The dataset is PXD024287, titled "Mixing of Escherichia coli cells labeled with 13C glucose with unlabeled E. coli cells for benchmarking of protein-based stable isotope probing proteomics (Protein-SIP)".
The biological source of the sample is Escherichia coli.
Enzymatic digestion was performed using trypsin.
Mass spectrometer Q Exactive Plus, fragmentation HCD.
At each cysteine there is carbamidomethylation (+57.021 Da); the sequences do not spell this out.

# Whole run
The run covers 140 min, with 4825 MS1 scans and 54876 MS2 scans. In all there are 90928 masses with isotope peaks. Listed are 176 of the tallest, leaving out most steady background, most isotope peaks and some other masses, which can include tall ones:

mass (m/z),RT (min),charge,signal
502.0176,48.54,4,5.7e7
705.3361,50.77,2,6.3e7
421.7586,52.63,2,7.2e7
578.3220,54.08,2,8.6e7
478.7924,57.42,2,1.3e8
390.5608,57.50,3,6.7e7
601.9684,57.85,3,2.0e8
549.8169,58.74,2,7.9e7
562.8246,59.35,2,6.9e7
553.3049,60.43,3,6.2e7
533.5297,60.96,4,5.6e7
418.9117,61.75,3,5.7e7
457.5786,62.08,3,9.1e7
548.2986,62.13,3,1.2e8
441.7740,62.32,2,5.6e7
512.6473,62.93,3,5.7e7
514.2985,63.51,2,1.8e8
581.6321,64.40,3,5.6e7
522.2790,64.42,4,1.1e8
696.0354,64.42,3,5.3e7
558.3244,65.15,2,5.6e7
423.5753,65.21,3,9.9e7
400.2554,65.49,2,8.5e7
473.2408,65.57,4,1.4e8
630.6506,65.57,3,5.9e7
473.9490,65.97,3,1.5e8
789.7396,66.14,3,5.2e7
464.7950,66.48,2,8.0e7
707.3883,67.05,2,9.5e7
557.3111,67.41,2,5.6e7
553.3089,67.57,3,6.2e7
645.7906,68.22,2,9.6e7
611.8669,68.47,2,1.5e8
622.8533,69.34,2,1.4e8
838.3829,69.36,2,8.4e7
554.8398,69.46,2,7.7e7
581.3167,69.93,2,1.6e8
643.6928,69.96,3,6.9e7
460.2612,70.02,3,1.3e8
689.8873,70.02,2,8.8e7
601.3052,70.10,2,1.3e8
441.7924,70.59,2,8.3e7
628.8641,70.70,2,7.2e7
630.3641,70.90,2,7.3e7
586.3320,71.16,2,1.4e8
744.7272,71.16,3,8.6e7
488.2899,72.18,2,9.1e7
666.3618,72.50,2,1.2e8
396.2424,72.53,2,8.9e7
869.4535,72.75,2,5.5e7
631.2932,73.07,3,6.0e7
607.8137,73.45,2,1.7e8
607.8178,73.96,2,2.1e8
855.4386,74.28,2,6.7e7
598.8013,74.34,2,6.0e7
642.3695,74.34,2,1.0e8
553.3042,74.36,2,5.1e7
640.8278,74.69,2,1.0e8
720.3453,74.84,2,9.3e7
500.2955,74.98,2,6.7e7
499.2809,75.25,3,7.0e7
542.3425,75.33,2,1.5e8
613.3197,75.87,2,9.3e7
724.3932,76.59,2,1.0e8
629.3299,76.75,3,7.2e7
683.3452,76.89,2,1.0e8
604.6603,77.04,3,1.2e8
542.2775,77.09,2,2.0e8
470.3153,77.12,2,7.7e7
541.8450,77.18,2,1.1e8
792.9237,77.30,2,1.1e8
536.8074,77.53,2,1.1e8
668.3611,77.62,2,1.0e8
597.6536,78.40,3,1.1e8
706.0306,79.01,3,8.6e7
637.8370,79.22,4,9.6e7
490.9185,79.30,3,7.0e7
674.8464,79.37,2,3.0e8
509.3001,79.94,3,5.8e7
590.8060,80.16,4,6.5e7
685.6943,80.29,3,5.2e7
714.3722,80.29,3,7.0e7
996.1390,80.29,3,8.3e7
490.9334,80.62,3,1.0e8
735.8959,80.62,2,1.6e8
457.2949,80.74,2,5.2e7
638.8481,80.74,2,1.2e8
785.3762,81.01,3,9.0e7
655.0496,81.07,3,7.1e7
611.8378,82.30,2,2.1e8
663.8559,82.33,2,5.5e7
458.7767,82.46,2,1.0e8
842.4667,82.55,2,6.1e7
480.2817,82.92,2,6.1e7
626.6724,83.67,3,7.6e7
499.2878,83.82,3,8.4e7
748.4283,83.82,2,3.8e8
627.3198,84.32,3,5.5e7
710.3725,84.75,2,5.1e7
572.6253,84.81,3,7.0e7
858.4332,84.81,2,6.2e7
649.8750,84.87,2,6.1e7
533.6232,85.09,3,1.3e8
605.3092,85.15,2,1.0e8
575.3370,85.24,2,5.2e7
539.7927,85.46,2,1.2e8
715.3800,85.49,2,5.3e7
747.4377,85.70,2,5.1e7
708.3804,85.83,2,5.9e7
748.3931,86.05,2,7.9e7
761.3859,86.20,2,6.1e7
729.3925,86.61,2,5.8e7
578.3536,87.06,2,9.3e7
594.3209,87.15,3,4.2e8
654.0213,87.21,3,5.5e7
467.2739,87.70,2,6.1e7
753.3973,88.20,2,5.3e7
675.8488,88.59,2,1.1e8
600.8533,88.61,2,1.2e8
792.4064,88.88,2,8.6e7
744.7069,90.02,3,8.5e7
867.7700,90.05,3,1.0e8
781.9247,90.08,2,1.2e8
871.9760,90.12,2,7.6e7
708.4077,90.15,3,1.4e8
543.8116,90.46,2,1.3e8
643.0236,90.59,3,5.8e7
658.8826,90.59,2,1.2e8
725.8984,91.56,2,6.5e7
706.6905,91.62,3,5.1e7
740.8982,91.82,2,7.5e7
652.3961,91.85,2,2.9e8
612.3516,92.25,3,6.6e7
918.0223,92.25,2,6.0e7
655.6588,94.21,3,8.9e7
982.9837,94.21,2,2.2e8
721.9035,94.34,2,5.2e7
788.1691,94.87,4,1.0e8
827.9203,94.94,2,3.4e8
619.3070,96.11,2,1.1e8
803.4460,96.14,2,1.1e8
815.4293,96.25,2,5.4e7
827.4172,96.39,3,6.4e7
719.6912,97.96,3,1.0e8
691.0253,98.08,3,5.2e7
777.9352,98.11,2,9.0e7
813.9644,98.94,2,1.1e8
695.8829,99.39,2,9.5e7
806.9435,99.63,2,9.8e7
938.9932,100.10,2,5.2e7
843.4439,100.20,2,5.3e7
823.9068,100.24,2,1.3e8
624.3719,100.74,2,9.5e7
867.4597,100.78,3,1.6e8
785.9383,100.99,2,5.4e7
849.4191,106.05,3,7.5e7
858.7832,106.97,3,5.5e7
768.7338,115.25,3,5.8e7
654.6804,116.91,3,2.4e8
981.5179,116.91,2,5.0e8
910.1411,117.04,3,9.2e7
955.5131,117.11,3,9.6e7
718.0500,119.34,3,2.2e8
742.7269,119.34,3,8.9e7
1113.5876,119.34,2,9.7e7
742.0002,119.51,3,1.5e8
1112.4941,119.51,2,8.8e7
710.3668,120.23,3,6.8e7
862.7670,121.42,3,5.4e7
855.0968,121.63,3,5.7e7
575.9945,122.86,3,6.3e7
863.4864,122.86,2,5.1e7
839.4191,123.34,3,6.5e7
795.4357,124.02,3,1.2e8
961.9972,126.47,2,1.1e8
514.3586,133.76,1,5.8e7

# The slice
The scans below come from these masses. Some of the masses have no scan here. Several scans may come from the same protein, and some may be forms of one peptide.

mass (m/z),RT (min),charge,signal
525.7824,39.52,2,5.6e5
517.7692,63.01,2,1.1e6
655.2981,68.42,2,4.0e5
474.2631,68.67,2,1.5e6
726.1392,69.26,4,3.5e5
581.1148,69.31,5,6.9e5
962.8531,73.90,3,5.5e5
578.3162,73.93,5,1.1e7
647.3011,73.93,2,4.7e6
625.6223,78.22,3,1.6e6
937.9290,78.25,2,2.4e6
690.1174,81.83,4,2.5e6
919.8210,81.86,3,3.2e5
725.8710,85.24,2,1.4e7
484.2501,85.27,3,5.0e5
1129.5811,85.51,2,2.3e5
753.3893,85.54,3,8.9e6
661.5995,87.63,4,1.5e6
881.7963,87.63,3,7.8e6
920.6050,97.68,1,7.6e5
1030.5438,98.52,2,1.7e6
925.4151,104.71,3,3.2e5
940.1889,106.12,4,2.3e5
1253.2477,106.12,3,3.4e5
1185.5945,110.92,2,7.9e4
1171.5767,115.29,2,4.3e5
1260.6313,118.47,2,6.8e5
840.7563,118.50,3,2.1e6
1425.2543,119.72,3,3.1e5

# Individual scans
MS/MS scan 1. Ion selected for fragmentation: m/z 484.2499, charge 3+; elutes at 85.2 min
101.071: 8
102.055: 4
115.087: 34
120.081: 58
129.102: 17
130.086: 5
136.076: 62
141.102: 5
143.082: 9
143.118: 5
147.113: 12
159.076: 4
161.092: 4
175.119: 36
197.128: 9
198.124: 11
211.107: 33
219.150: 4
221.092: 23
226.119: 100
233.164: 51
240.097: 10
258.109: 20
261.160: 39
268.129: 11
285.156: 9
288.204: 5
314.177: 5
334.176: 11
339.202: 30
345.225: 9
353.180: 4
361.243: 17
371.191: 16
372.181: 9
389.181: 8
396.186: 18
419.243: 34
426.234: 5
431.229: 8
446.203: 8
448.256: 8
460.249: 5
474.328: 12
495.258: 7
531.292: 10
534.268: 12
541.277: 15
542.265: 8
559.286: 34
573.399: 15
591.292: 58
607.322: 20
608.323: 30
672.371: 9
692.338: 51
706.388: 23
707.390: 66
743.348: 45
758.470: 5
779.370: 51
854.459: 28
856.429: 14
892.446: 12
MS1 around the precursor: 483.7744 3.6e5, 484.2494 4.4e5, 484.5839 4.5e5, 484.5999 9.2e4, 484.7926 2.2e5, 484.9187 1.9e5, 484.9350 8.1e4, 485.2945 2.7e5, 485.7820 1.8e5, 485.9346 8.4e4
Sequence: YGIPQISTGDMLR
Est. probability: 99%
Protein: Adenylate kinase (adk, P69442)
Assignments: immonium Q = 101.071 | immonium Y = 136.076 | y1+ = 175.119 | b2+ = 221.092 | y2+ = 288.204 | b3+ = 334.176 | internal IPQ = 339.202 | y3+ = 419.243 | internal PQIS = 426.234 | b4+ = 431.229 | a5+ = 531.292 | y4+ = 534.268 | b5-H2O+ = 541.277 | b5-NH3+ = 542.265 | b5+ = 559.286 | y5+ = 591.292 | y11-NH3++ = 607.322 | b6+ = 672.371 | y6+ = 692.338 | y7+ = 779.370

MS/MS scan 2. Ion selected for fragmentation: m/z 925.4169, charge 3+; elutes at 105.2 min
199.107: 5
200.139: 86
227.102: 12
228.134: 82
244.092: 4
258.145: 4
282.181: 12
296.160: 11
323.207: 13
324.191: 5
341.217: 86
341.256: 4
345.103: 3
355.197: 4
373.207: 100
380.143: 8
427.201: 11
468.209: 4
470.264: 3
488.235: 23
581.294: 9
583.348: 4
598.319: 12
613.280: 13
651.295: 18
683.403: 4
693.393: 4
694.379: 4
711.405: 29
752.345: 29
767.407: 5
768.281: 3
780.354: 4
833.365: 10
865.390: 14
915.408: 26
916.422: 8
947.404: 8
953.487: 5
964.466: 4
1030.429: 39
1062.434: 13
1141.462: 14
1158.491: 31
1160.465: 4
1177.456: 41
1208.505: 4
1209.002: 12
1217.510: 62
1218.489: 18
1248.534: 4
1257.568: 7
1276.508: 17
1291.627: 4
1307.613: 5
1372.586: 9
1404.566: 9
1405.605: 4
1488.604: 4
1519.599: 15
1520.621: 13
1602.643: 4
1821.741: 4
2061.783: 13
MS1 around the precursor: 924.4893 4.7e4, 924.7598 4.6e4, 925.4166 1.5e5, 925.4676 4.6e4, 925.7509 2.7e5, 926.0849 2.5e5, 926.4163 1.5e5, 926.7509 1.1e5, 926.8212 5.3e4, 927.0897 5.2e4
Sequence: NLIPPTMWGYNDDVQDYTYDPEK
Est. probability: 99%
Protein: Dipeptide-binding protein (dppA, P23847)
Assignments: internal PT = 199.107 | a2+ = 200.139 | internal PE = 227.102 | b2+ = 228.134 | internal QD = 244.092 | y2-H2O+ = 258.145 | internal PPT = 296.160 | b3-H2O+ = 323.207 | b3-NH3+ = 324.191 | b3+ = 341.217 | internal NDD = 345.103 | y3-H2O+ = 355.197 | y3+ = 373.207 | internal DYT = 380.143 | internal PPTM = 427.201 | y4+ = 488.235 | internal PPTMW = 613.280 | y5+ = 651.295 | y6+ = 752.345 | b7+ = 767.407 | y7+ = 915.408 | b8+ = 953.487 | y8+ = 1030.429 | y9-NH3+ = 1141.462 | y9+ = 1158.491 | y19-NH3++ = 1160.465 | y20-H2O++ = 1208.505 | y20-NH3++ = 1209.002 | y20++ = 1217.510 | y10+ = 1257.568 | y11+ = 1372.586 | y15+ = 1821.741

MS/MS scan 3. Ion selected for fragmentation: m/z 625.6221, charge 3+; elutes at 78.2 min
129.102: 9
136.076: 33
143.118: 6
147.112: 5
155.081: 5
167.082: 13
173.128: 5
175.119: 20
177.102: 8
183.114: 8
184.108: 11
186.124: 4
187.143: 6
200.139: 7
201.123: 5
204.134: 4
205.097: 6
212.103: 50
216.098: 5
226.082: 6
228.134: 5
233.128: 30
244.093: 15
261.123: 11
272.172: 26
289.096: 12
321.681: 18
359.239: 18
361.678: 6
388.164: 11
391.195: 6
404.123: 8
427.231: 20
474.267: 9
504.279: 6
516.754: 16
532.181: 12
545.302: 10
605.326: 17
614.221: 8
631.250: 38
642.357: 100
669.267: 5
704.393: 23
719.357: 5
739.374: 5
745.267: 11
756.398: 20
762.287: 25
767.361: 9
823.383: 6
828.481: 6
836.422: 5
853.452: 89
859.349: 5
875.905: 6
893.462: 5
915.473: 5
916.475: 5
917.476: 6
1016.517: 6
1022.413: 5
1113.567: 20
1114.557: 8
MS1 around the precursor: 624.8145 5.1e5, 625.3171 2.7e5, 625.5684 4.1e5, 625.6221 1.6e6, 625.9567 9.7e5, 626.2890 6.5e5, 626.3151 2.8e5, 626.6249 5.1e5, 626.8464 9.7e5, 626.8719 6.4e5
Sequence: NECQVMPYPNPADIAR
Est. probability: 99%
Protein: Dipeptide-binding protein (dppA, P23847)
Assignments: immonium Y = 136.076 | y1+ = 175.119 | internal PN-CO = 184.108 | internal QV-CO = 200.139 | internal PN = 212.103 | a2+ = 216.098 | b2-H2O+ = 226.082 | internal QV = 228.134 | internal PY-CO = 233.128 | b2+ = 244.093 | internal PY = 261.123 | internal CQ = 289.096 | y6++ = 321.681 | y3+ = 359.239 | internal CQV = 388.164 | b3+ = 404.123 | y8++ = 427.231 | y4+ = 474.267 | b4+ = 532.181 | y5+ = 545.302 | b5-NH3+ = 614.221 | b5+ = 631.250 | y6+ = 642.357 | y7-NH3+ = 739.374 | b6-NH3+ = 745.267 | y7+ = 756.398 | b6+ = 762.287 | y8-NH3+ = 836.422 | y8+ = 853.452 | b7+ = 859.349 | y9+ = 1016.517 | b8+ = 1022.413 | y10+ = 1113.567

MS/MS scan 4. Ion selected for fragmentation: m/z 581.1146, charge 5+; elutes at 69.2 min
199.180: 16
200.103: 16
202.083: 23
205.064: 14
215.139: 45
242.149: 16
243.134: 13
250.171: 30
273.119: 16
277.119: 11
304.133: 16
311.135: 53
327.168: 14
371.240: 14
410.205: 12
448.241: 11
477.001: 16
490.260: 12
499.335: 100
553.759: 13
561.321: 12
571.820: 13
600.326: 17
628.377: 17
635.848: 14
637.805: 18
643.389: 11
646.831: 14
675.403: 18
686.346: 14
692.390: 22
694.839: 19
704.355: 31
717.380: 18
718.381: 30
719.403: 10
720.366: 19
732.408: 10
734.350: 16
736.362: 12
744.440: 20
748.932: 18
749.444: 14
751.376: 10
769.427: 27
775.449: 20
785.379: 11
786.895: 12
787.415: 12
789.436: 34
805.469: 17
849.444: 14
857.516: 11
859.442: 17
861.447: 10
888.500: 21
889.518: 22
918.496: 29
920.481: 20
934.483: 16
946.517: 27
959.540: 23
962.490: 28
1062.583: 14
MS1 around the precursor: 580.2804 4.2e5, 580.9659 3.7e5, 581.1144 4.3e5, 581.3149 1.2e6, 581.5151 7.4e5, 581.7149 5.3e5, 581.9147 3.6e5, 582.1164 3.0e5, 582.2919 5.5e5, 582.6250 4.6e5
Sequence: QAQVVM[+15.9949]HDQAPALIIAHSTVFEPVRK
Est. probability: 90%
Protein: Dipeptide-binding protein (dppA, P23847)
Assignments: b2+ = 200.103 | y4++ = 250.171 | b3-NH3+ = 311.135 | b4-NH3+ = 410.205 | y4+ = 499.335 | b10-H2O++ = 553.759 | y10++ = 600.326 | y5+ = 628.377 | y11++ = 635.848 | b12-H2O++ = 637.805 | y12++ = 692.390 | b13-NH3++ = 694.839 | y13++ = 748.932 | b14-NH3++ = 751.376 | y6+ = 775.449 | y14++ = 805.469 | y16++ = 889.518 | b17++ = 920.481 | y9+ = 1062.583

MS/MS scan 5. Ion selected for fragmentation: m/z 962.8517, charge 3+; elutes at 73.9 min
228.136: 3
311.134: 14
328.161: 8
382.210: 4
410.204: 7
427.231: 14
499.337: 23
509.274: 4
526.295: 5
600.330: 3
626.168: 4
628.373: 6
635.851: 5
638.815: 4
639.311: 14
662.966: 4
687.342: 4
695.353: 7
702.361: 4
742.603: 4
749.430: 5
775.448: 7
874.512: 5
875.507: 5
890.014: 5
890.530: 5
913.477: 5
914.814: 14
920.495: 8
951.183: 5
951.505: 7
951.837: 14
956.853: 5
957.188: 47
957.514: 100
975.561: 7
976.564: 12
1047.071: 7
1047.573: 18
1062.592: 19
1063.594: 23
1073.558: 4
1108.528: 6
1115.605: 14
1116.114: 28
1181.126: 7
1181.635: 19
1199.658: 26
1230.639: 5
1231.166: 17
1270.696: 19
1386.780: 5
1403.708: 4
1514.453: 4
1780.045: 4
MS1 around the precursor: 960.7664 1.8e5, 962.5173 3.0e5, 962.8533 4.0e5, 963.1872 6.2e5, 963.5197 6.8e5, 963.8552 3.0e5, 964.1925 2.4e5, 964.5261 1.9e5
Sequence: none found

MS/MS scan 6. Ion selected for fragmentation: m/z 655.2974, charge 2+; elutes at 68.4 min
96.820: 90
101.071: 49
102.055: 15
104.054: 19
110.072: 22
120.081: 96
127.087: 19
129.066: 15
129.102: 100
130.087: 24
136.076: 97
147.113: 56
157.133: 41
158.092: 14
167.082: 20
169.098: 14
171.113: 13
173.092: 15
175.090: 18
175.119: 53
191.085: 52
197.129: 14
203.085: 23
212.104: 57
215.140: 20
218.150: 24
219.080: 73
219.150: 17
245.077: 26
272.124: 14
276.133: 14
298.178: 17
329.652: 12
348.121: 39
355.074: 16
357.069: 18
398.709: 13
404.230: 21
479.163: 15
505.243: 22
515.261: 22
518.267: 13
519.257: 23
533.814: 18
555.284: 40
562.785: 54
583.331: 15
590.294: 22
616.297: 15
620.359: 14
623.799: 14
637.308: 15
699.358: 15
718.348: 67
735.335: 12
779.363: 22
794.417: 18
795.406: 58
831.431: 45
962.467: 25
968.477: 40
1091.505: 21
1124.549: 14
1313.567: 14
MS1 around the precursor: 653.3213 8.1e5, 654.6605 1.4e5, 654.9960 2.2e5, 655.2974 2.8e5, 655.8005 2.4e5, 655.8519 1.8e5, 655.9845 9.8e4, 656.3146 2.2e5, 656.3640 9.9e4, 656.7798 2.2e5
Sequence: M[+15.9949]AEMIQADWAK
Est. probability: 99%
Protein: Dipeptide-binding protein (dppA, P23847)
Assignments: immonium Q = 101.071 | immonium E = 102.055 | immonium M = 104.054 | y1-H2O+ = 129.102 | y1-NH3+ = 130.087 | y1+ = 147.113 | a2+ = 191.085 | y2+ = 218.150 | b2+ = 219.080 | b3+ = 348.121 | y3+ = 404.230 | b4+ = 479.163 | y4+ = 519.257 | y5+ = 590.294 | y6+ = 718.348 | y7+ = 831.431

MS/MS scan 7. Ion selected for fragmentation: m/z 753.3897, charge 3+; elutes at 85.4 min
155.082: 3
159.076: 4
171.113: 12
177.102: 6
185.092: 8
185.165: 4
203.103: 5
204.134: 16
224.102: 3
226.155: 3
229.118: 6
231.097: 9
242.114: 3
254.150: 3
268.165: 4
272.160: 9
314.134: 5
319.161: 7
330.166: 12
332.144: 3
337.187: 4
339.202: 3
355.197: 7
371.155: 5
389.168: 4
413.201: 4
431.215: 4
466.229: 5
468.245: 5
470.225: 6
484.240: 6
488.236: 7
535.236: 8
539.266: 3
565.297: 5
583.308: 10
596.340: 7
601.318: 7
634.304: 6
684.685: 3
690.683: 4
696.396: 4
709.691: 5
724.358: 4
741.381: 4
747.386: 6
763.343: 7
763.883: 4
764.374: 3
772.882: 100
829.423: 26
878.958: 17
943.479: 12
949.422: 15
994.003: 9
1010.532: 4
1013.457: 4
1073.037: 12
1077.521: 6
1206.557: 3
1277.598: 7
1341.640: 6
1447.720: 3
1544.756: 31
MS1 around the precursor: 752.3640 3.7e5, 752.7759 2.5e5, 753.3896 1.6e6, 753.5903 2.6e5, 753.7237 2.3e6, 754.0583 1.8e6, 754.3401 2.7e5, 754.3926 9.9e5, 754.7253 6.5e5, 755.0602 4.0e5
Sequence: IGTTEVIPGLAEKWEVSEDGK
Est. probability: 99%
Protein: Dipeptide-binding protein (dppA, P23847)
Assignments: internal PG = 155.082 | internal GT = 159.076 | b2+ = 171.113 | internal TT-H2O = 185.092 | internal TT = 203.103 | y2+ = 204.134 | internal EV = 229.118 | internal TE = 231.097 | b3-H2O+ = 254.150 | internal IPG = 268.165 | b3+ = 272.160 | internal TTE-H2O = 314.134 | y3+ = 319.161 | internal TEV = 330.166 | internal TTE = 332.144 | internal PGLA = 339.202 | b4-H2O+ = 355.197 | internal GTTE = 389.168 | internal TTEV = 431.215 | internal PGLAE = 468.245 | b5-H2O+ = 484.240 | y5+ = 535.236 | y9++ = 539.266 | b6-H2O+ = 583.308 | internal PGLAEK = 596.340 | b6+ = 601.318 | y6+ = 634.304 | b7-H2O+ = 696.396 | y13++ = 724.358 | parent-H2O+++ = 747.386 | y7+ = 763.343 | y14-H2O++ = 763.883 | y14-NH3++ = 764.374 | y14++ = 772.882 | y15++ = 829.423 | y16++ = 878.958 | y17++ = 943.479 | y8+ = 949.422 | y18++ = 994.003 | y20++ = 1073.037 | y9+ = 1077.521 | y10+ = 1206.557 | y11+ = 1277.598 | y14+ = 1544.756

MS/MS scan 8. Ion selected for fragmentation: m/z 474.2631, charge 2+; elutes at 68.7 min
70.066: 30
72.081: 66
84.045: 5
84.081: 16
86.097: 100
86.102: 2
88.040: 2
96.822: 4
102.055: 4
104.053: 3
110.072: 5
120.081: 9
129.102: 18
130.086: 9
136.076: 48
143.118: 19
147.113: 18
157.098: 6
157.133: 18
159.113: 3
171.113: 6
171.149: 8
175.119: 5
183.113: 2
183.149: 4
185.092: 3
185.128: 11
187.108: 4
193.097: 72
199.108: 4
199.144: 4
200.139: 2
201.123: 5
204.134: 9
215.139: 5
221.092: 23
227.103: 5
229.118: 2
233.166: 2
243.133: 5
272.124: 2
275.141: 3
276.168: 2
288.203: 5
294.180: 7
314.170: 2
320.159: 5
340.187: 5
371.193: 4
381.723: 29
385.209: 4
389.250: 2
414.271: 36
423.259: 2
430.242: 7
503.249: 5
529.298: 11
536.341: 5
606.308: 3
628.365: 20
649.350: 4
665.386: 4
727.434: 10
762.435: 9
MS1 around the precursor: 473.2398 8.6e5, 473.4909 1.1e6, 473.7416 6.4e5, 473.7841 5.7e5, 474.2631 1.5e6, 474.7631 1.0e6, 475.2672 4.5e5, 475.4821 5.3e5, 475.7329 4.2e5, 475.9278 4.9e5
Sequence: GYVVDPLGK
Est. probability: 99%
Protein: Dipeptide-binding protein (dppA, P23847)
Assignments: immonium P = 70.066 | immonium V = 72.081 | immonium K-NH3 = 84.081 | immonium L/I = 86.097 | immonium D = 88.040 | y1-H2O+ = 129.102 | y1-NH3+ = 130.086 | immonium Y = 136.076 | internal LG-CO = 143.118 | y1+ = 147.113 | internal LG = 171.113 | internal VV-CO = 171.149 | y2-NH3+ = 187.108 | a2+ = 193.097 | internal VV = 199.144 | y2+ = 204.134 | b2+ = 221.092 | internal VVD = 314.170 | b3+ = 320.159 | y4+ = 414.271 | y5+ = 529.298 | y6+ = 628.365 | y7+ = 727.434

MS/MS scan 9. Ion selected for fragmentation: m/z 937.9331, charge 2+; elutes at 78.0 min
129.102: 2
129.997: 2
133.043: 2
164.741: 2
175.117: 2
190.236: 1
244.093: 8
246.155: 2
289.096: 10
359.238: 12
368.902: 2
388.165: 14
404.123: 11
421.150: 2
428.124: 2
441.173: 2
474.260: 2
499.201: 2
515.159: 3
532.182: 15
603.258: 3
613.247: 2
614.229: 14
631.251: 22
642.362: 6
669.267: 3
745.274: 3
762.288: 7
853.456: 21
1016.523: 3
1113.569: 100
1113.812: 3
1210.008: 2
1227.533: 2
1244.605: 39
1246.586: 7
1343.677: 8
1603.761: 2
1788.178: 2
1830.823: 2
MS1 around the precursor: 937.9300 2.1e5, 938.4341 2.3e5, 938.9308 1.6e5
Same neutral mass as scan 3, in a different charge state and at about the same time. Recurring here: scan 3's b6+, y1+, y3+, y4+, y6+, y8+, y9+ and y10+.
Sequence: NECQVMPYPNPADIAR
Est. probability: 99%
Protein: Dipeptide-binding protein (dppA, P23847)
Assignments: immonium C(cam) = 133.043 | y1+ = 175.117 | b2+ = 244.093 | y2+ = 246.155 | internal CQ = 289.096 | y3+ = 359.238 | internal CQV = 388.165 | b3+ = 404.123 | y4+ = 474.260 | b4-NH3+ = 515.159 | b4+ = 532.182 | a5+ = 603.258 | b5-H2O+ = 613.247 | b5-NH3+ = 614.229 | b5+ = 631.251 | y6+ = 642.362 | b6-NH3+ = 745.274 | b6+ = 762.288 | y8+ = 853.456 | y9+ = 1016.523 | y10+ = 1113.569 | y11+ = 1244.605 | y12+ = 1343.677

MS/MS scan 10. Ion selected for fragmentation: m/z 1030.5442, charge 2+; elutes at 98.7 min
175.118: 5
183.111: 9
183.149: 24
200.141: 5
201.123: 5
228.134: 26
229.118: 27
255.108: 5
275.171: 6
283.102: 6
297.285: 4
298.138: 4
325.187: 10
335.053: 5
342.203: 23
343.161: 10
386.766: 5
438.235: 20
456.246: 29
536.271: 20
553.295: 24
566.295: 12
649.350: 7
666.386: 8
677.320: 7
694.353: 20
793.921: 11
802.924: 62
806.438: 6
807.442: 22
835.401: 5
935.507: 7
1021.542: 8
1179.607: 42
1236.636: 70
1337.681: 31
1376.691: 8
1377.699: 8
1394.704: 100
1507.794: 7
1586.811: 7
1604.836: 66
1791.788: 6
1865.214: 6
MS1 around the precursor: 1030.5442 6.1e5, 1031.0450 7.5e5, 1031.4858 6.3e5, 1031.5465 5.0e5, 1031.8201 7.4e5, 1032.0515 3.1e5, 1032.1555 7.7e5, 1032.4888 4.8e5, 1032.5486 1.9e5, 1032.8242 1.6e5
Sequence: LDLNPIGTGPFQLQQYQK
Est. probability: 99%
Protein: Dipeptide-binding protein (dppA, P23847)
Assignments: internal LN-CO = 200.141 | a2+ = 201.123 | internal LN = 228.134 | b2+ = 229.118 | y2+ = 275.171 | internal LNP = 325.187 | b3+ = 342.203 | internal DLN = 343.161 | y3+ = 438.235 | b4+ = 456.246 | b5-NH3+ = 536.271 | b5+ = 553.295 | y4+ = 566.295 | b6-NH3+ = 649.350 | b6+ = 666.386 | y5-NH3+ = 677.320 | y5+ = 694.353 | y14-H2O++ = 793.921 | y14++ = 802.924 | b8-H2O+ = 806.438 | y6+ = 807.442 | y7+ = 935.507 | parent-H2O++ = 1021.542 | y9+ = 1179.607 | y10+ = 1236.636 | y11+ = 1337.681 | y12-H2O+ = 1376.691 | y12-NH3+ = 1377.699 | y12+ = 1394.704 | y13+ = 1507.794 | y14-H2O+ = 1586.811 | y14+ = 1604.836

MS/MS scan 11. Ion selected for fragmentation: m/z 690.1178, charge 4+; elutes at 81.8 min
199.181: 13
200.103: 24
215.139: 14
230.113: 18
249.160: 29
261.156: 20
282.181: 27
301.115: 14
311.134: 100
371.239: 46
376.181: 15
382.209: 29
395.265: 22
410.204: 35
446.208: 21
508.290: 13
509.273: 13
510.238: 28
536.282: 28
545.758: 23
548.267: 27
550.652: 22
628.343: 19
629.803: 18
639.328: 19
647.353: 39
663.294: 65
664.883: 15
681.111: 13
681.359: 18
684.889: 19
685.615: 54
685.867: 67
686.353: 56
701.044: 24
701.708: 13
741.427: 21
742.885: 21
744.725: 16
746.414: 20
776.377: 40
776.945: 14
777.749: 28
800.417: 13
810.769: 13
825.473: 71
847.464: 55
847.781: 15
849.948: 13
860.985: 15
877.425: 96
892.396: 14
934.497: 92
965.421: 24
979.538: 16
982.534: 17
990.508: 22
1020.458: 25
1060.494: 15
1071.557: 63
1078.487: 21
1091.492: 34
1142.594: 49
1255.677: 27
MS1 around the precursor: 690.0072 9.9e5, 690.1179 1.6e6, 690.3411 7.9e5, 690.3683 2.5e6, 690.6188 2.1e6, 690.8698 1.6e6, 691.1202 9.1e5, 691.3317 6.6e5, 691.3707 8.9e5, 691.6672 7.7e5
Sequence: QAQVVMHDQAPALIIAHSTVFEPVR
Est. probability: 99%
Protein: Dipeptide-binding protein (dppA, P23847)
Assignments: b2+ = 200.103 | internal PAL = 282.181 | b3-NH3+ = 311.134 | y3+ = 371.239 | internal PALI = 395.265 | b4-NH3+ = 410.204 | b8-H2O++ = 446.208 | b5-H2O+ = 508.290 | b5-NH3+ = 509.273 | b9-H2O++ = 510.238 | y9++ = 536.282 | b10-H2O++ = 545.758 | y15+++ = 550.652 | y11++ = 628.343 | b12-H2O++ = 629.803 | b6-H2O+ = 639.328 | y5+ = 647.353 | y12++ = 684.889 | parent-H2O++++ = 685.615 | parent-NH3++++ = 685.867 | y19+++ = 701.044 | y13++ = 741.427 | b14-H2O++ = 742.885 | y20+++ = 744.725 | y6+ = 746.414 | y14++ = 776.945 | y21+++ = 777.749 | y22+++ = 810.769 | y15++ = 825.473 | y7+ = 847.464 | y16++ = 860.985 | b8-NH3+ = 892.396 | y8+ = 934.497 | y18++ = 982.534 | b9-NH3+ = 1020.458 | y9+ = 1071.557 | b10-NH3+ = 1091.492 | y10+ = 1142.594 | y11+ = 1255.677
Probably mixed in: LYTTNADGELITIDTADNK/3 at m/z 690.01, with y2+ = 261.156 | y3+ = 376.181 | y5+ = 548.267 | y6+ = 663.294 | y7+ = 776.377 | y8+ = 877.425 | b9+ = 965.421 | y9+ = 990.508

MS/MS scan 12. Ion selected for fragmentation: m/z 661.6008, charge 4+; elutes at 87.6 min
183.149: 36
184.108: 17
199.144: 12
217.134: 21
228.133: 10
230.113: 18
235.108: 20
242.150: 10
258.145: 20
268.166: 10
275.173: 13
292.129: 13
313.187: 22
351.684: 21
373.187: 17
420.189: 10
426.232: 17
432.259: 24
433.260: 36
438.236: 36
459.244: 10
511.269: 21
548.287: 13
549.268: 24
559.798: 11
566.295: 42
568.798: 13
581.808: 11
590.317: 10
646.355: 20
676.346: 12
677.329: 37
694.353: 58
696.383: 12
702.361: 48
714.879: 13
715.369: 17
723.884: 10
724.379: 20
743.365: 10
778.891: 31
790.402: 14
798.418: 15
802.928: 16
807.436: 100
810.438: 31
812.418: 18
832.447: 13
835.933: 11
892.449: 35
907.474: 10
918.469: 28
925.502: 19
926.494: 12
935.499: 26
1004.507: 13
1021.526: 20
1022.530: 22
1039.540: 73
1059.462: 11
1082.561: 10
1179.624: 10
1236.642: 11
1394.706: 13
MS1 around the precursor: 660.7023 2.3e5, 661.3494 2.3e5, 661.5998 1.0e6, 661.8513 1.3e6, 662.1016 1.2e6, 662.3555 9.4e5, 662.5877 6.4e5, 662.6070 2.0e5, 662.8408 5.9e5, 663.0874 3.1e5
Against scan 10, the neutral mass is about 583.30 Da heavier. Shared peaks include that scan's y4+, y5+, y6+, y7+, y9+, y10+, y12+ and y14++. Moved by the same mass: that scan's b2+ to 812.418 (b8+ here), b3+ to 925.502 (b9+ here), b4+ to 1039.540 (b10+ here).
Sequence: AGTPEKLDLNPIGTGPFQLQQYQK
Est. probability: 99%
Protein: Dipeptide-binding protein (dppA, P23847)
Assignments: internal LN = 228.133 | b3+ = 230.113 | internal QL = 242.150 | y2-NH3+ = 258.145 | internal PIG = 268.166 | y2+ = 275.173 | internal QY = 292.129 | internal PFQ = 373.187 | internal QQY = 420.189 | y3+ = 438.236 | b10-H2O++ = 511.269 | y4-H2O+ = 548.287 | y4-NH3+ = 549.268 | b11-H2O++ = 559.798 | y4+ = 566.295 | b11++ = 568.798 | y9-NH3++ = 581.808 | y9++ = 590.317 | y5-NH3+ = 677.329 | y5+ = 694.353 | b15-H2O++ = 723.884 | b15-NH3++ = 724.379 | y6-NH3+ = 790.402 | y14++ = 802.928 | y6+ = 807.436 | b8+ = 812.418 | y7-NH3+ = 918.469 | b9+ = 925.502 | y7+ = 935.499 | b10-H2O+ = 1021.526 | b10-NH3+ = 1022.530 | b10+ = 1039.540 | y8+ = 1082.561 | y9+ = 1179.624 | y10+ = 1236.642 | y12+ = 1394.706

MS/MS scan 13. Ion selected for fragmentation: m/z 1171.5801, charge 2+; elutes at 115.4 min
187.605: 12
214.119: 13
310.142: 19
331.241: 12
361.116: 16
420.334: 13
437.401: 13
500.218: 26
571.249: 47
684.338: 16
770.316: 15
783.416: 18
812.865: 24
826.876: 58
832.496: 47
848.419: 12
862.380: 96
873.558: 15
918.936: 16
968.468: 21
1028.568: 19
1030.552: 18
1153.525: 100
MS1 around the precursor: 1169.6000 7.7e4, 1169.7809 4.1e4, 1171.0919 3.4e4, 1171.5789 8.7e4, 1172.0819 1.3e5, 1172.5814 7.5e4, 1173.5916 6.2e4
Sequence: no reliable match

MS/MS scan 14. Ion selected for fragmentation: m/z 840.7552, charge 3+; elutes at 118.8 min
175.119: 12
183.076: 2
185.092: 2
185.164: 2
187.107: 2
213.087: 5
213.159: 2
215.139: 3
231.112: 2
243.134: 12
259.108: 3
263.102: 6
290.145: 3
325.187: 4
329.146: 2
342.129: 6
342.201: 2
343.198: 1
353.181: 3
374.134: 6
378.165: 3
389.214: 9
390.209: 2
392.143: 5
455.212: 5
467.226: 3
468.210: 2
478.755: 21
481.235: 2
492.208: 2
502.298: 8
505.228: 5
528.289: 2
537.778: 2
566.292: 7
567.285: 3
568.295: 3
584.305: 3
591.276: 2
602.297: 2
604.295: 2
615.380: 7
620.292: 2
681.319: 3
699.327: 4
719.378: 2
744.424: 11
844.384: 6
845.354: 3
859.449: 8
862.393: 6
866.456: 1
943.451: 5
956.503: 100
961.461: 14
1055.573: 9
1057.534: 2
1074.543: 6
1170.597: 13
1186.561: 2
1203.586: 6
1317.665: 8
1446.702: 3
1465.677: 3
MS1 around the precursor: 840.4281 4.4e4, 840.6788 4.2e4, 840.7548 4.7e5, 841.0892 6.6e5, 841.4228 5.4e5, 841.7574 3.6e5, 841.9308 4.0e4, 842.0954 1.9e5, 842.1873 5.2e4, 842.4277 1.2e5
Sequence: EAGINVDYVLEFDVPDELIVDR
Est. probability: 99%
Protein: Adenylate kinase (adk, P69442)
Assignments: y1+ = 175.119 | b2-H2O+ = 183.076 | internal PD-CO = 185.092 | internal VL-CO = 185.164 | internal PD = 213.087 | internal VL = 213.159 | internal LE-CO = 215.139 | internal LE = 243.134 | internal FD = 263.102 | y2+ = 290.145 | internal NVD = 329.146 | internal PDE = 342.129 | internal VLE = 342.201 | b4-H2O+ = 353.181 | internal EFD-H2O = 374.134 | internal VDY = 378.165 | y3+ = 389.214 | internal EFD = 392.143 | internal PDEL = 455.212 | b5-H2O+ = 467.226 | b5-NH3+ = 468.210 | y8++ = 478.755 | internal NVDY = 492.208 | y4+ = 502.298 | internal LEFD = 505.228 | y9++ = 528.289 | b6-H2O+ = 566.292 | internal PDELI = 568.295 | b6+ = 584.305 | y5+ = 615.380 | b7-H2O+ = 681.319 | b7+ = 699.327 | y6+ = 744.424 | b8-H2O+ = 844.384 | y7+ = 859.449 | b8+ = 862.393 | b9-H2O+ = 943.451 | y8+ = 956.503 | b9+ = 961.461 | y9+ = 1055.573 | b10+ = 1074.543 | y10+ = 1170.597 | b11-NH3+ = 1186.561 | b11+ = 1203.586 | y11+ = 1317.665 | y12+ = 1446.702 | b13+ = 1465.677

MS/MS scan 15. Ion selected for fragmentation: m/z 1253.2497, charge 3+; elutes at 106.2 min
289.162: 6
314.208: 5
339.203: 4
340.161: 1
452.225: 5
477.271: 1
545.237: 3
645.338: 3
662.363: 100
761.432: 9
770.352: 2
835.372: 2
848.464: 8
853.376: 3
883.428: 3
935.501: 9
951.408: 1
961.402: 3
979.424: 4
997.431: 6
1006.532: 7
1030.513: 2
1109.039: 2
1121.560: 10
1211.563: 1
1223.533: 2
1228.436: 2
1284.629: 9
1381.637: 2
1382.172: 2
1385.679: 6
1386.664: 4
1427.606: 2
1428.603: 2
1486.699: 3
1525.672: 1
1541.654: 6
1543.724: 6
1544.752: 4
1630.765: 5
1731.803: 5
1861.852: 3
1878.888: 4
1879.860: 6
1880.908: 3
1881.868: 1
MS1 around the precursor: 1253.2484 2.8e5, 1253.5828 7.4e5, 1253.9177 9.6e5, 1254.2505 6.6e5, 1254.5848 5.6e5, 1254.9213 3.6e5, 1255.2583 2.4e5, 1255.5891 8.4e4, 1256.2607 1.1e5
Sequence: TLVYCSEGSPEGFNPQLFTSGTTYDASSVPLYNR
Est. probability: 99%
Protein: Dipeptide-binding protein (dppA, P23847)
Assignments: y2+ = 289.162 | b3+ = 314.208 | internal PQL = 339.203 | internal NPQ = 340.161 | y3+ = 452.225 | b4+ = 477.271 | internal PEGFN = 545.237 | y5-NH3+ = 645.338 | y5+ = 662.363 | y6+ = 761.432 | b7-H2O+ = 835.372 | y7+ = 848.464 | b7+ = 853.376 | y8+ = 935.501 | b9-H2O+ = 979.424 | b9+ = 997.431 | y9+ = 1006.532 | y20++ = 1109.039 | y10+ = 1121.560 | b11+ = 1223.533 | y11+ = 1284.629 | y12+ = 1385.679 | b13+ = 1427.606 | b13+ M+1 = 1428.603 | b14+ = 1541.654 | y14+ = 1543.724 | y15+ = 1630.765 | y16+ = 1731.803 | b17-H2O+ = 1861.852 | y17+ = 1878.888 | b17+ = 1879.860

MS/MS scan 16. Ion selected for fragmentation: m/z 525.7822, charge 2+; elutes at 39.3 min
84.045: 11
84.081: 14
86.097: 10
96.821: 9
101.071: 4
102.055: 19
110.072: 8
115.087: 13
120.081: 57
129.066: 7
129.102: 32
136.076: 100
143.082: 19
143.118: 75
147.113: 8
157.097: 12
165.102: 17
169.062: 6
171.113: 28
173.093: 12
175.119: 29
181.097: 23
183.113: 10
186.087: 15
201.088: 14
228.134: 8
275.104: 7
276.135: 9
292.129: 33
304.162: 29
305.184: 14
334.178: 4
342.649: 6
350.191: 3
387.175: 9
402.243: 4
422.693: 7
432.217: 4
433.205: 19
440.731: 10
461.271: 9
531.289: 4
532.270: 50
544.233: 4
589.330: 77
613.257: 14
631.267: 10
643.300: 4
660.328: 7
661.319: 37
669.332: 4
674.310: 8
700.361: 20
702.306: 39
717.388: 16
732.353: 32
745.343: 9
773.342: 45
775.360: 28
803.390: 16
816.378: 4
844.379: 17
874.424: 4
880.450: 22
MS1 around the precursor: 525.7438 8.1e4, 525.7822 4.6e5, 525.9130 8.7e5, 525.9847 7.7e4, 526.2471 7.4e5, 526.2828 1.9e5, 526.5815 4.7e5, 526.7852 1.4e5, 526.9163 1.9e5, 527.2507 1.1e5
Sequence: AVYQGAGVSAK
Est. probability: 99%
Protein: Dipeptide-binding protein (dppA, P23847)
Assignments: immonium Q-NH3 = 84.045 | immonium K-NH3 = 84.081 | immonium Q = 101.071 | y1-H2O+ = 129.102 | immonium Y = 136.076 | a2+ = 143.118 | y1+ = 147.113 | b2+ = 171.113 | internal GAG = 186.087 | internal AGV = 228.134 | y3+ = 305.184 | b3+ = 334.178 | y8-H2O++ = 350.191 | y9-NH3++ = 432.217 | y9++ = 440.731 | y5+ = 461.271 | y7+ = 589.330 | y8-NH3+ = 700.361 | y8+ = 717.388 | b9-NH3+ = 816.378 | y9+ = 880.450
Probably mixed in: REEESAAAAEVEER/3 at m/z 525.91, with y1+ = 175.119 | y2+ = 304.162 | y3+ = 433.205 | y4+ = 532.270 | b4+ = 544.233 | b5+ = 631.267 | y5+ = 661.319 | b6+ = 702.306 | y6+ = 732.353 | b7+ = 773.342 | y7+ = 803.390 | b8+ = 844.379 | y8+ = 874.424

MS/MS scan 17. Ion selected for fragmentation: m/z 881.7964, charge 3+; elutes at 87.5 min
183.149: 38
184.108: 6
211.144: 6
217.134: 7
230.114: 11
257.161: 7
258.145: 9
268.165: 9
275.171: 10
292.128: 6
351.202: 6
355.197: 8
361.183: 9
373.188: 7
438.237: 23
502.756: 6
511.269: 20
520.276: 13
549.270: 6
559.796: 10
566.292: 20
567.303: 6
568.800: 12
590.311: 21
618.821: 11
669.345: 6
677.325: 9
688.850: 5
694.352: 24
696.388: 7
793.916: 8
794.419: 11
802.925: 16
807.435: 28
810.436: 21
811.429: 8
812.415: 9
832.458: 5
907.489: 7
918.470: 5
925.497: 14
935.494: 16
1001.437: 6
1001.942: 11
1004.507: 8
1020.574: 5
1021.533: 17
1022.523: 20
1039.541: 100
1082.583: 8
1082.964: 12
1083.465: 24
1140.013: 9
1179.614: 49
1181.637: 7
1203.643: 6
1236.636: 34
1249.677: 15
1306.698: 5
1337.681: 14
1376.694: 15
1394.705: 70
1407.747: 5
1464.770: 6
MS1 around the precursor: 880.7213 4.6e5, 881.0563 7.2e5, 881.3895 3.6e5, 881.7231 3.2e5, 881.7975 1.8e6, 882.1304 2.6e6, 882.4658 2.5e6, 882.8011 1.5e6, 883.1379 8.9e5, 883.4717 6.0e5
Same neutral mass as scan 12, at another charge and at about the same time. Shared peaks include that scan's y5+, y6+, y7+, y9+, y9++, y10+, y12+ and y14++.
Sequence: AGTPEKLDLNPIGTGPFQLQQYQK
Est. probability: 99%
Protein: Dipeptide-binding protein (dppA, P23847)
Assignments: internal PI-CO = 183.149 | internal PI = 211.144 | b3+ = 230.114 | y2-H2O+ = 257.161 | y2-NH3+ = 258.145 | internal PIG = 268.165 | y2+ = 275.171 | internal QY = 292.128 | internal PEK = 355.197 | internal PFQ = 373.188 | y3+ = 438.237 | b10-H2O++ = 511.269 | b10++ = 520.276 | y4-NH3+ = 549.270 | b11-H2O++ = 559.796 | y4+ = 566.292 | b11++ = 568.800 | y9++ = 590.311 | y10++ = 618.821 | y11++ = 669.345 | y5-NH3+ = 677.325 | y12-H2O++ = 688.850 | y5+ = 694.352 | internal PEKLDL = 696.388 | y14-H2O++ = 793.916 | y14-H2O++ M+1 = 794.419 | y14++ = 802.925 | y6+ = 807.435 | b8+ = 812.415 | b9-H2O+ = 907.489 | y7-NH3+ = 918.470 | b9+ = 925.497 | y7+ = 935.494 | b10-H2O+ = 1021.533 | b10-NH3+ = 1022.523 | b10+ = 1039.541 | y9+ = 1179.614 | y10+ = 1236.636 | b12+ = 1249.677 | b13+ = 1306.698 | y11+ = 1337.681 | y12-H2O+ = 1376.694 | y12+ = 1394.705 | b14+ = 1407.747 | b15+ = 1464.770

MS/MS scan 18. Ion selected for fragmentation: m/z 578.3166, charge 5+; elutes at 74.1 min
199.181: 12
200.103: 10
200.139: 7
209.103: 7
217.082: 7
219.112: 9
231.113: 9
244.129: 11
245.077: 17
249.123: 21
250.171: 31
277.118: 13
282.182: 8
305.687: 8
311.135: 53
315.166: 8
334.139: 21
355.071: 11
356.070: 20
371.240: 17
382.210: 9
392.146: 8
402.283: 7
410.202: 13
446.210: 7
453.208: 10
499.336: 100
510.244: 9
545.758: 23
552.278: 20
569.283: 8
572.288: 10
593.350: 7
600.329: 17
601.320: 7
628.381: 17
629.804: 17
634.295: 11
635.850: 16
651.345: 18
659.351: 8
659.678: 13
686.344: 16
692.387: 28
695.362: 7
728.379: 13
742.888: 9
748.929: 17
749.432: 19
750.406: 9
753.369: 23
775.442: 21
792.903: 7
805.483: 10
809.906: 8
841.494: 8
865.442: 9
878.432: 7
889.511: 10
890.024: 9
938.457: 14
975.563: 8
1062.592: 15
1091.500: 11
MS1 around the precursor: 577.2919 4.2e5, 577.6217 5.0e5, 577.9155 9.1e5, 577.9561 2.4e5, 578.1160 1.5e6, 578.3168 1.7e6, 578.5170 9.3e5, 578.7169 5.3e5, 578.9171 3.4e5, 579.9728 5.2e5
Sequence: QAQVVMHDQAPALIIAHSTVFEPVRK as its M+2 isotope
Est. probability: 99%
Protein: Dipeptide-binding protein (dppA, P23847)
Assignments: b2+ = 200.103 | internal AH = 209.103 | internal FE-CO = 249.123 | y4++ = 250.171 | internal FE = 277.118 | internal PAL = 282.182 | y5-H2O++ = 305.687 | b3-NH3+ = 311.135 | y3+ = 402.283 | b4-NH3+ = 410.202 | b8-H2O++ = 446.210 | y4+ = 499.336 | b9-H2O++ = 510.244 | b10-H2O++ = 545.758 | y16+++ = 593.350 | y10++ = 600.329 | y5+ = 628.381 | b12-H2O++ = 629.804 | y11++ = 635.850 | b13-H2O++ = 686.344 | y12++ = 692.387 | b14-H2O++ = 742.888 | y13++ = 748.929 | y13++ M+1 = 749.432 | y6+ = 775.442 | y14++ = 805.483 | y16++ = 889.511 | y8+ = 975.563 | y9+ = 1062.592 | b10-NH3+ = 1091.500

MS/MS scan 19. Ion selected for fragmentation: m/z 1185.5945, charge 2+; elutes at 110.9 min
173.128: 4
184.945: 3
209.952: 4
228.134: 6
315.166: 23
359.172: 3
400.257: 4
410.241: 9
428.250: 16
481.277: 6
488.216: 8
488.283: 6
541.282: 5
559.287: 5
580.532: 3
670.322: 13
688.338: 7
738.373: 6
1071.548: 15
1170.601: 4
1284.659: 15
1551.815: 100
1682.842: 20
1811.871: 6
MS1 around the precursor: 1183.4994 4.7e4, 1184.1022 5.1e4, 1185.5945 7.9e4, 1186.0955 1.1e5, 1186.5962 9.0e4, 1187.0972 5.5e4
Sequence: SINLMEMPGLNVGYLSYNVQK
Est. probability: 99%
Protein: Dipeptide-binding protein (dppA, P23847)
Assignments: a2+ = 173.128 | internal IN = 228.134 | b3+ = 315.166 | internal NLM = 359.172 | a4+ = 400.257 | b4-H2O+ = 410.241 | b4+ = 428.250 | internal PGLNV = 481.277 | internal NLME = 488.216 | y4+ = 488.283 | b5-H2O+ = 541.282 | b5+ = 559.287 | b6-H2O+ = 670.322 | b6+ = 688.338 | y6+ = 738.373 | y9+ = 1071.548 | y10+ = 1170.601 | y11+ = 1284.659 | y14+ = 1551.815 | y15+ = 1682.842 | y16+ = 1811.871

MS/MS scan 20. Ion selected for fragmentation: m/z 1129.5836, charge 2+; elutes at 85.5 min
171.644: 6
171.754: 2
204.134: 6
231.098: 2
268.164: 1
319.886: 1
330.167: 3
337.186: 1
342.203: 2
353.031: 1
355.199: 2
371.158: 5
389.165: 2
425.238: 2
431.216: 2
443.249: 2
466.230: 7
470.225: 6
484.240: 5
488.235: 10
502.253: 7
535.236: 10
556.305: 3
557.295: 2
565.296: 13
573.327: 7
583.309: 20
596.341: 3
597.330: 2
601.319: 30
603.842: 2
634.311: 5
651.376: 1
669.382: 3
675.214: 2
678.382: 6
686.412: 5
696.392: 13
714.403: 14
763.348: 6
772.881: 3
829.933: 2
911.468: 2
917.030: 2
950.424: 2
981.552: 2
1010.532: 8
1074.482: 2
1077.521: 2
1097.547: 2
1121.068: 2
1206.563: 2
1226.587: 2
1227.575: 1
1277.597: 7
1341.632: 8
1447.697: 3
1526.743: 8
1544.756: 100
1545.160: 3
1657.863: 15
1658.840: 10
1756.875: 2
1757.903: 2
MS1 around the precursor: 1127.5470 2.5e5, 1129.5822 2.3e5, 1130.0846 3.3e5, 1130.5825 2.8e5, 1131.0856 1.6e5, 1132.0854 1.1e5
The same neutral mass as scan 7, at another charge and at about the same time. Recurring here: that scan's y5+, y6+, y7+, y9+, y10+, y11+, y14+ and y14++.
Sequence: IGTTEVIPGLAEKWEVSEDGK
Est. probability: 99%
Protein: Dipeptide-binding protein (dppA, P23847)
Assignments: y2+ = 204.134 | internal TE = 231.098 | internal IPG = 268.164 | internal TEV = 330.167 | internal EVI = 342.203 | b4-H2O+ = 355.199 | internal GTTE = 389.165 | internal TTEV = 431.216 | internal TEVI = 443.249 | b5-H2O+ = 484.240 | b5+ = 502.253 | y5+ = 535.236 | a6+ = 573.327 | b6-H2O+ = 583.309 | internal PGLAEK = 596.341 | b6+ = 601.319 | y6+ = 634.311 | a7+ = 686.412 | b7-H2O+ = 696.392 | b7+ = 714.403 | y7+ = 763.348 | y14++ = 772.881 | b10+ = 981.552 | y9+ = 1077.521 | parent-NH3++ = 1121.068 | y10+ = 1206.563 | y11+ = 1277.597 | y13+ = 1447.697 | y14-H2O+ = 1526.743 | y14+ = 1544.756 | y15+ = 1657.863

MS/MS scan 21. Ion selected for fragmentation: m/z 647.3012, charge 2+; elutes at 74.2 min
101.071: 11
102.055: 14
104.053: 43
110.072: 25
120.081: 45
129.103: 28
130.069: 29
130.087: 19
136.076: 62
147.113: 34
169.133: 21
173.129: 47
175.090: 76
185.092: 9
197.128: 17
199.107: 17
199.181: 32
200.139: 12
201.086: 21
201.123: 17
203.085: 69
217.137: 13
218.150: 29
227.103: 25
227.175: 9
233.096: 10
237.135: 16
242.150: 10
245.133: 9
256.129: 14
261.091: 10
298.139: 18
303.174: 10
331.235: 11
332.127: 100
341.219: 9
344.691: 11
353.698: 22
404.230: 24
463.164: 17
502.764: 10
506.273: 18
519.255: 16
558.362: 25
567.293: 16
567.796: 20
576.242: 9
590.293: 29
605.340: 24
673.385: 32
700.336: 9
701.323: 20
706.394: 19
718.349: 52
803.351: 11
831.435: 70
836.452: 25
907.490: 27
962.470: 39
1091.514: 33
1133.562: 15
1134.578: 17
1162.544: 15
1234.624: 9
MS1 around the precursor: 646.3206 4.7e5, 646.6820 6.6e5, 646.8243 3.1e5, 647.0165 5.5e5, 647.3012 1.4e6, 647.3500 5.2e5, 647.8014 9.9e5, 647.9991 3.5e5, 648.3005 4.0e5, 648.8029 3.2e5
Compared with scan 6, this peptide measures about 15.99 Da lighter. Recurring here: scan 6's y1+, y2+, y3+, y4+, y5+, y6+ and y7+. Moved by the same mass: that scan's b2+ to 203.085, b3+ to 332.127, b4+ to 463.164.
Sequence: MAEMIQADWAK
Est. probability: 99%
Protein: Dipeptide-binding protein (dppA, P23847)
Assignments: immonium Q = 101.071 | immonium E = 102.055 | immonium M = 104.053 | y1-H2O+ = 129.103 | y1-NH3+ = 130.087 | y1+ = 147.113 | a2+ = 175.090 | y2-H2O+ = 200.139 | internal AE = 201.086 | y2-NH3+ = 201.123 | b2+ = 203.085 | internal MI-CO = 217.137 | y2+ = 218.150 | internal EM-CO = 233.096 | internal IQ = 242.150 | internal MI = 245.133 | internal EM = 261.091 | b3+ = 332.127 | y3+ = 404.230 | b4+ = 463.164 | y4+ = 519.255 | y5+ = 590.293 | y6-H2O+ = 700.336 | y6-NH3+ = 701.323 | y6+ = 718.349 | y7+ = 831.435 | y8+ = 962.470 | y9+ = 1091.514 | y10+ = 1162.544

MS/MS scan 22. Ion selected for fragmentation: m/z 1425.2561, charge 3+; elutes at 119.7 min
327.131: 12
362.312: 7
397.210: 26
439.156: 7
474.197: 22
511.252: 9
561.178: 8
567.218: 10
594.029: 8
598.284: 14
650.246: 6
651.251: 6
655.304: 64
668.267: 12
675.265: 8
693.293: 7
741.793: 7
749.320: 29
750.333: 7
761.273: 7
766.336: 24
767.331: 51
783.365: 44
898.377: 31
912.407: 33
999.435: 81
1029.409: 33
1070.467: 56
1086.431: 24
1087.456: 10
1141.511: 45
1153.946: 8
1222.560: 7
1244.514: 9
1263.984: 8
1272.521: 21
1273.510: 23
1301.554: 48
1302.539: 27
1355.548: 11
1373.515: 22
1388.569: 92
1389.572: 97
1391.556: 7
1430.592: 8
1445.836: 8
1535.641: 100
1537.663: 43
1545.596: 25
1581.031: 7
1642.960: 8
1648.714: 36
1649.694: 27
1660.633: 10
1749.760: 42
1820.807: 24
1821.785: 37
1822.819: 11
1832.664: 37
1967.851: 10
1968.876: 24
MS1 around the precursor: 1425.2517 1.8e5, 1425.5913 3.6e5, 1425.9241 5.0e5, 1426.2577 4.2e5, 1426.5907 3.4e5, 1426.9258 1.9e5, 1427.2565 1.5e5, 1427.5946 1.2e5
Sequence: DGEHQTVMMGWTGDN[+0.9840]GDPDNFFATLFSCAASEQGSNYSK as its M+1 isotope
Est. probability: 85%
Protein: Dipeptide-binding protein (dppA, P23847)
Assignments: internal PDN = 327.131 | y3+ = 397.210 | b4+ = 439.156 | internal PDNF = 474.197 | y4+ = 511.252 | b5+ = 567.218 | y5+ = 598.284 | b6-H2O+ = 650.246 | b6-H2O+ M+1 = 651.251 | y6+ = 655.304 | b6+ = 668.267 | b7-H2O+ = 749.320 | y7-NH3+ = 766.336 | b7+ = 767.331 | y7+ = 783.365 | b8+ = 898.377 | y8+ = 912.407 | y9+ = 999.435 | b9+ = 1029.409 | y10+ = 1070.467 | b10+ = 1086.431 | y11+ = 1141.511 | a11+ = 1244.514 | b11+ = 1272.521 | y12+ = 1301.554 | b12-H2O+ = 1355.548 | y13+ = 1388.569 | y13+ M+1 = 1389.572 | b13+ = 1430.592 | y14+ = 1535.641 | b14+ = 1545.596 | y15+ = 1648.714 | b15+ = 1660.633 | y16+ = 1749.760 | y17+ = 1820.807 | b17+ = 1832.664 | y18+ = 1967.851

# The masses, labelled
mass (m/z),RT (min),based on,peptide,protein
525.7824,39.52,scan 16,AVYQGAGVSAK,dppA
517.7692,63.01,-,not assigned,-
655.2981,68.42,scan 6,M[+15.9949]AEMIQADWAK,dppA
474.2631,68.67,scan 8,GYVVDPLGK,dppA
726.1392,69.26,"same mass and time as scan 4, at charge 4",QAQVVM[+15.9949]HDQAPALIIAHSTVFEPVRK,dppA
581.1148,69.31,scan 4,QAQVVM[+15.9949]HDQAPALIIAHSTVFEPVRK,dppA
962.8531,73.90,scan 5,not assigned,-
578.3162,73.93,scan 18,QAQVVMHDQAPALIIAHSTVFEPVRK as its M+2 isotope,dppA
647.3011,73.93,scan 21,MAEMIQADWAK,dppA
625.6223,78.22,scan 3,NECQVMPYPNPADIAR,dppA
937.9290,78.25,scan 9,NECQVMPYPNPADIAR,dppA
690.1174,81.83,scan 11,QAQVVMHDQAPALIIAHSTVFEPVR,dppA
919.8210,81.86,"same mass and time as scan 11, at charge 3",QAQVVMHDQAPALIIAHSTVFEPVR,dppA
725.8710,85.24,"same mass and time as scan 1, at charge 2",YGIPQISTGDMLR,adk
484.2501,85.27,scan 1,YGIPQISTGDMLR,adk
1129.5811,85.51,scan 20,IGTTEVIPGLAEKWEVSEDGK,dppA
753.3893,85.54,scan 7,IGTTEVIPGLAEKWEVSEDGK,dppA
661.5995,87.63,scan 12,AGTPEKLDLNPIGTGPFQLQQYQK,dppA
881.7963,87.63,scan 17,AGTPEKLDLNPIGTGPFQLQQYQK,dppA
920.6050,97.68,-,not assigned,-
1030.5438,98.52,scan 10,LDLNPIGTGPFQLQQYQK,dppA
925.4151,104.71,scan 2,NLIPPTMWGYNDDVQDYTYDPEK,dppA
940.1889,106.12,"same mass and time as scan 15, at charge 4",TLVYCSEGSPEGFNPQLFTSGTTYDASSVPLYNR,dppA
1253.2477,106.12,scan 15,TLVYCSEGSPEGFNPQLFTSGTTYDASSVPLYNR,dppA
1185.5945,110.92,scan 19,SINLMEMPGLNVGYLSYNVQK,dppA
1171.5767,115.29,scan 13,not assigned,-
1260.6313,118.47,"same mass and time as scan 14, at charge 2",EAGINVDYVLEFDVPDELIVDR,adk
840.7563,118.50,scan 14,EAGINVDYVLEFDVPDELIVDR,adk
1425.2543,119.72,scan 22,DGEHQTVMMGWTGDN[+0.9840]GDPDNFFATLFSCAASEQGSNYSK as its M+1 isotope,dppA

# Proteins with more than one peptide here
- Scans 1 and 14: 2 peptides of Adenylate kinase (adk, P69442). These scans cover residues 24-36 and 98-119 of its 214 residues.
- Scans 2, 3, 4, 6, 7, 8, 9, 10, 11, 12, 15, 16, 17, 18, 19, 20, 21 and 22: 13 peptides of Dipeptide-binding protein (dppA, P23847). These scans cover residues 30-63, 69-89, 197-220, 260-275, 281-301, 325-358, 392-402, 423-461, 489-514 and 518-526 of its 535 residues.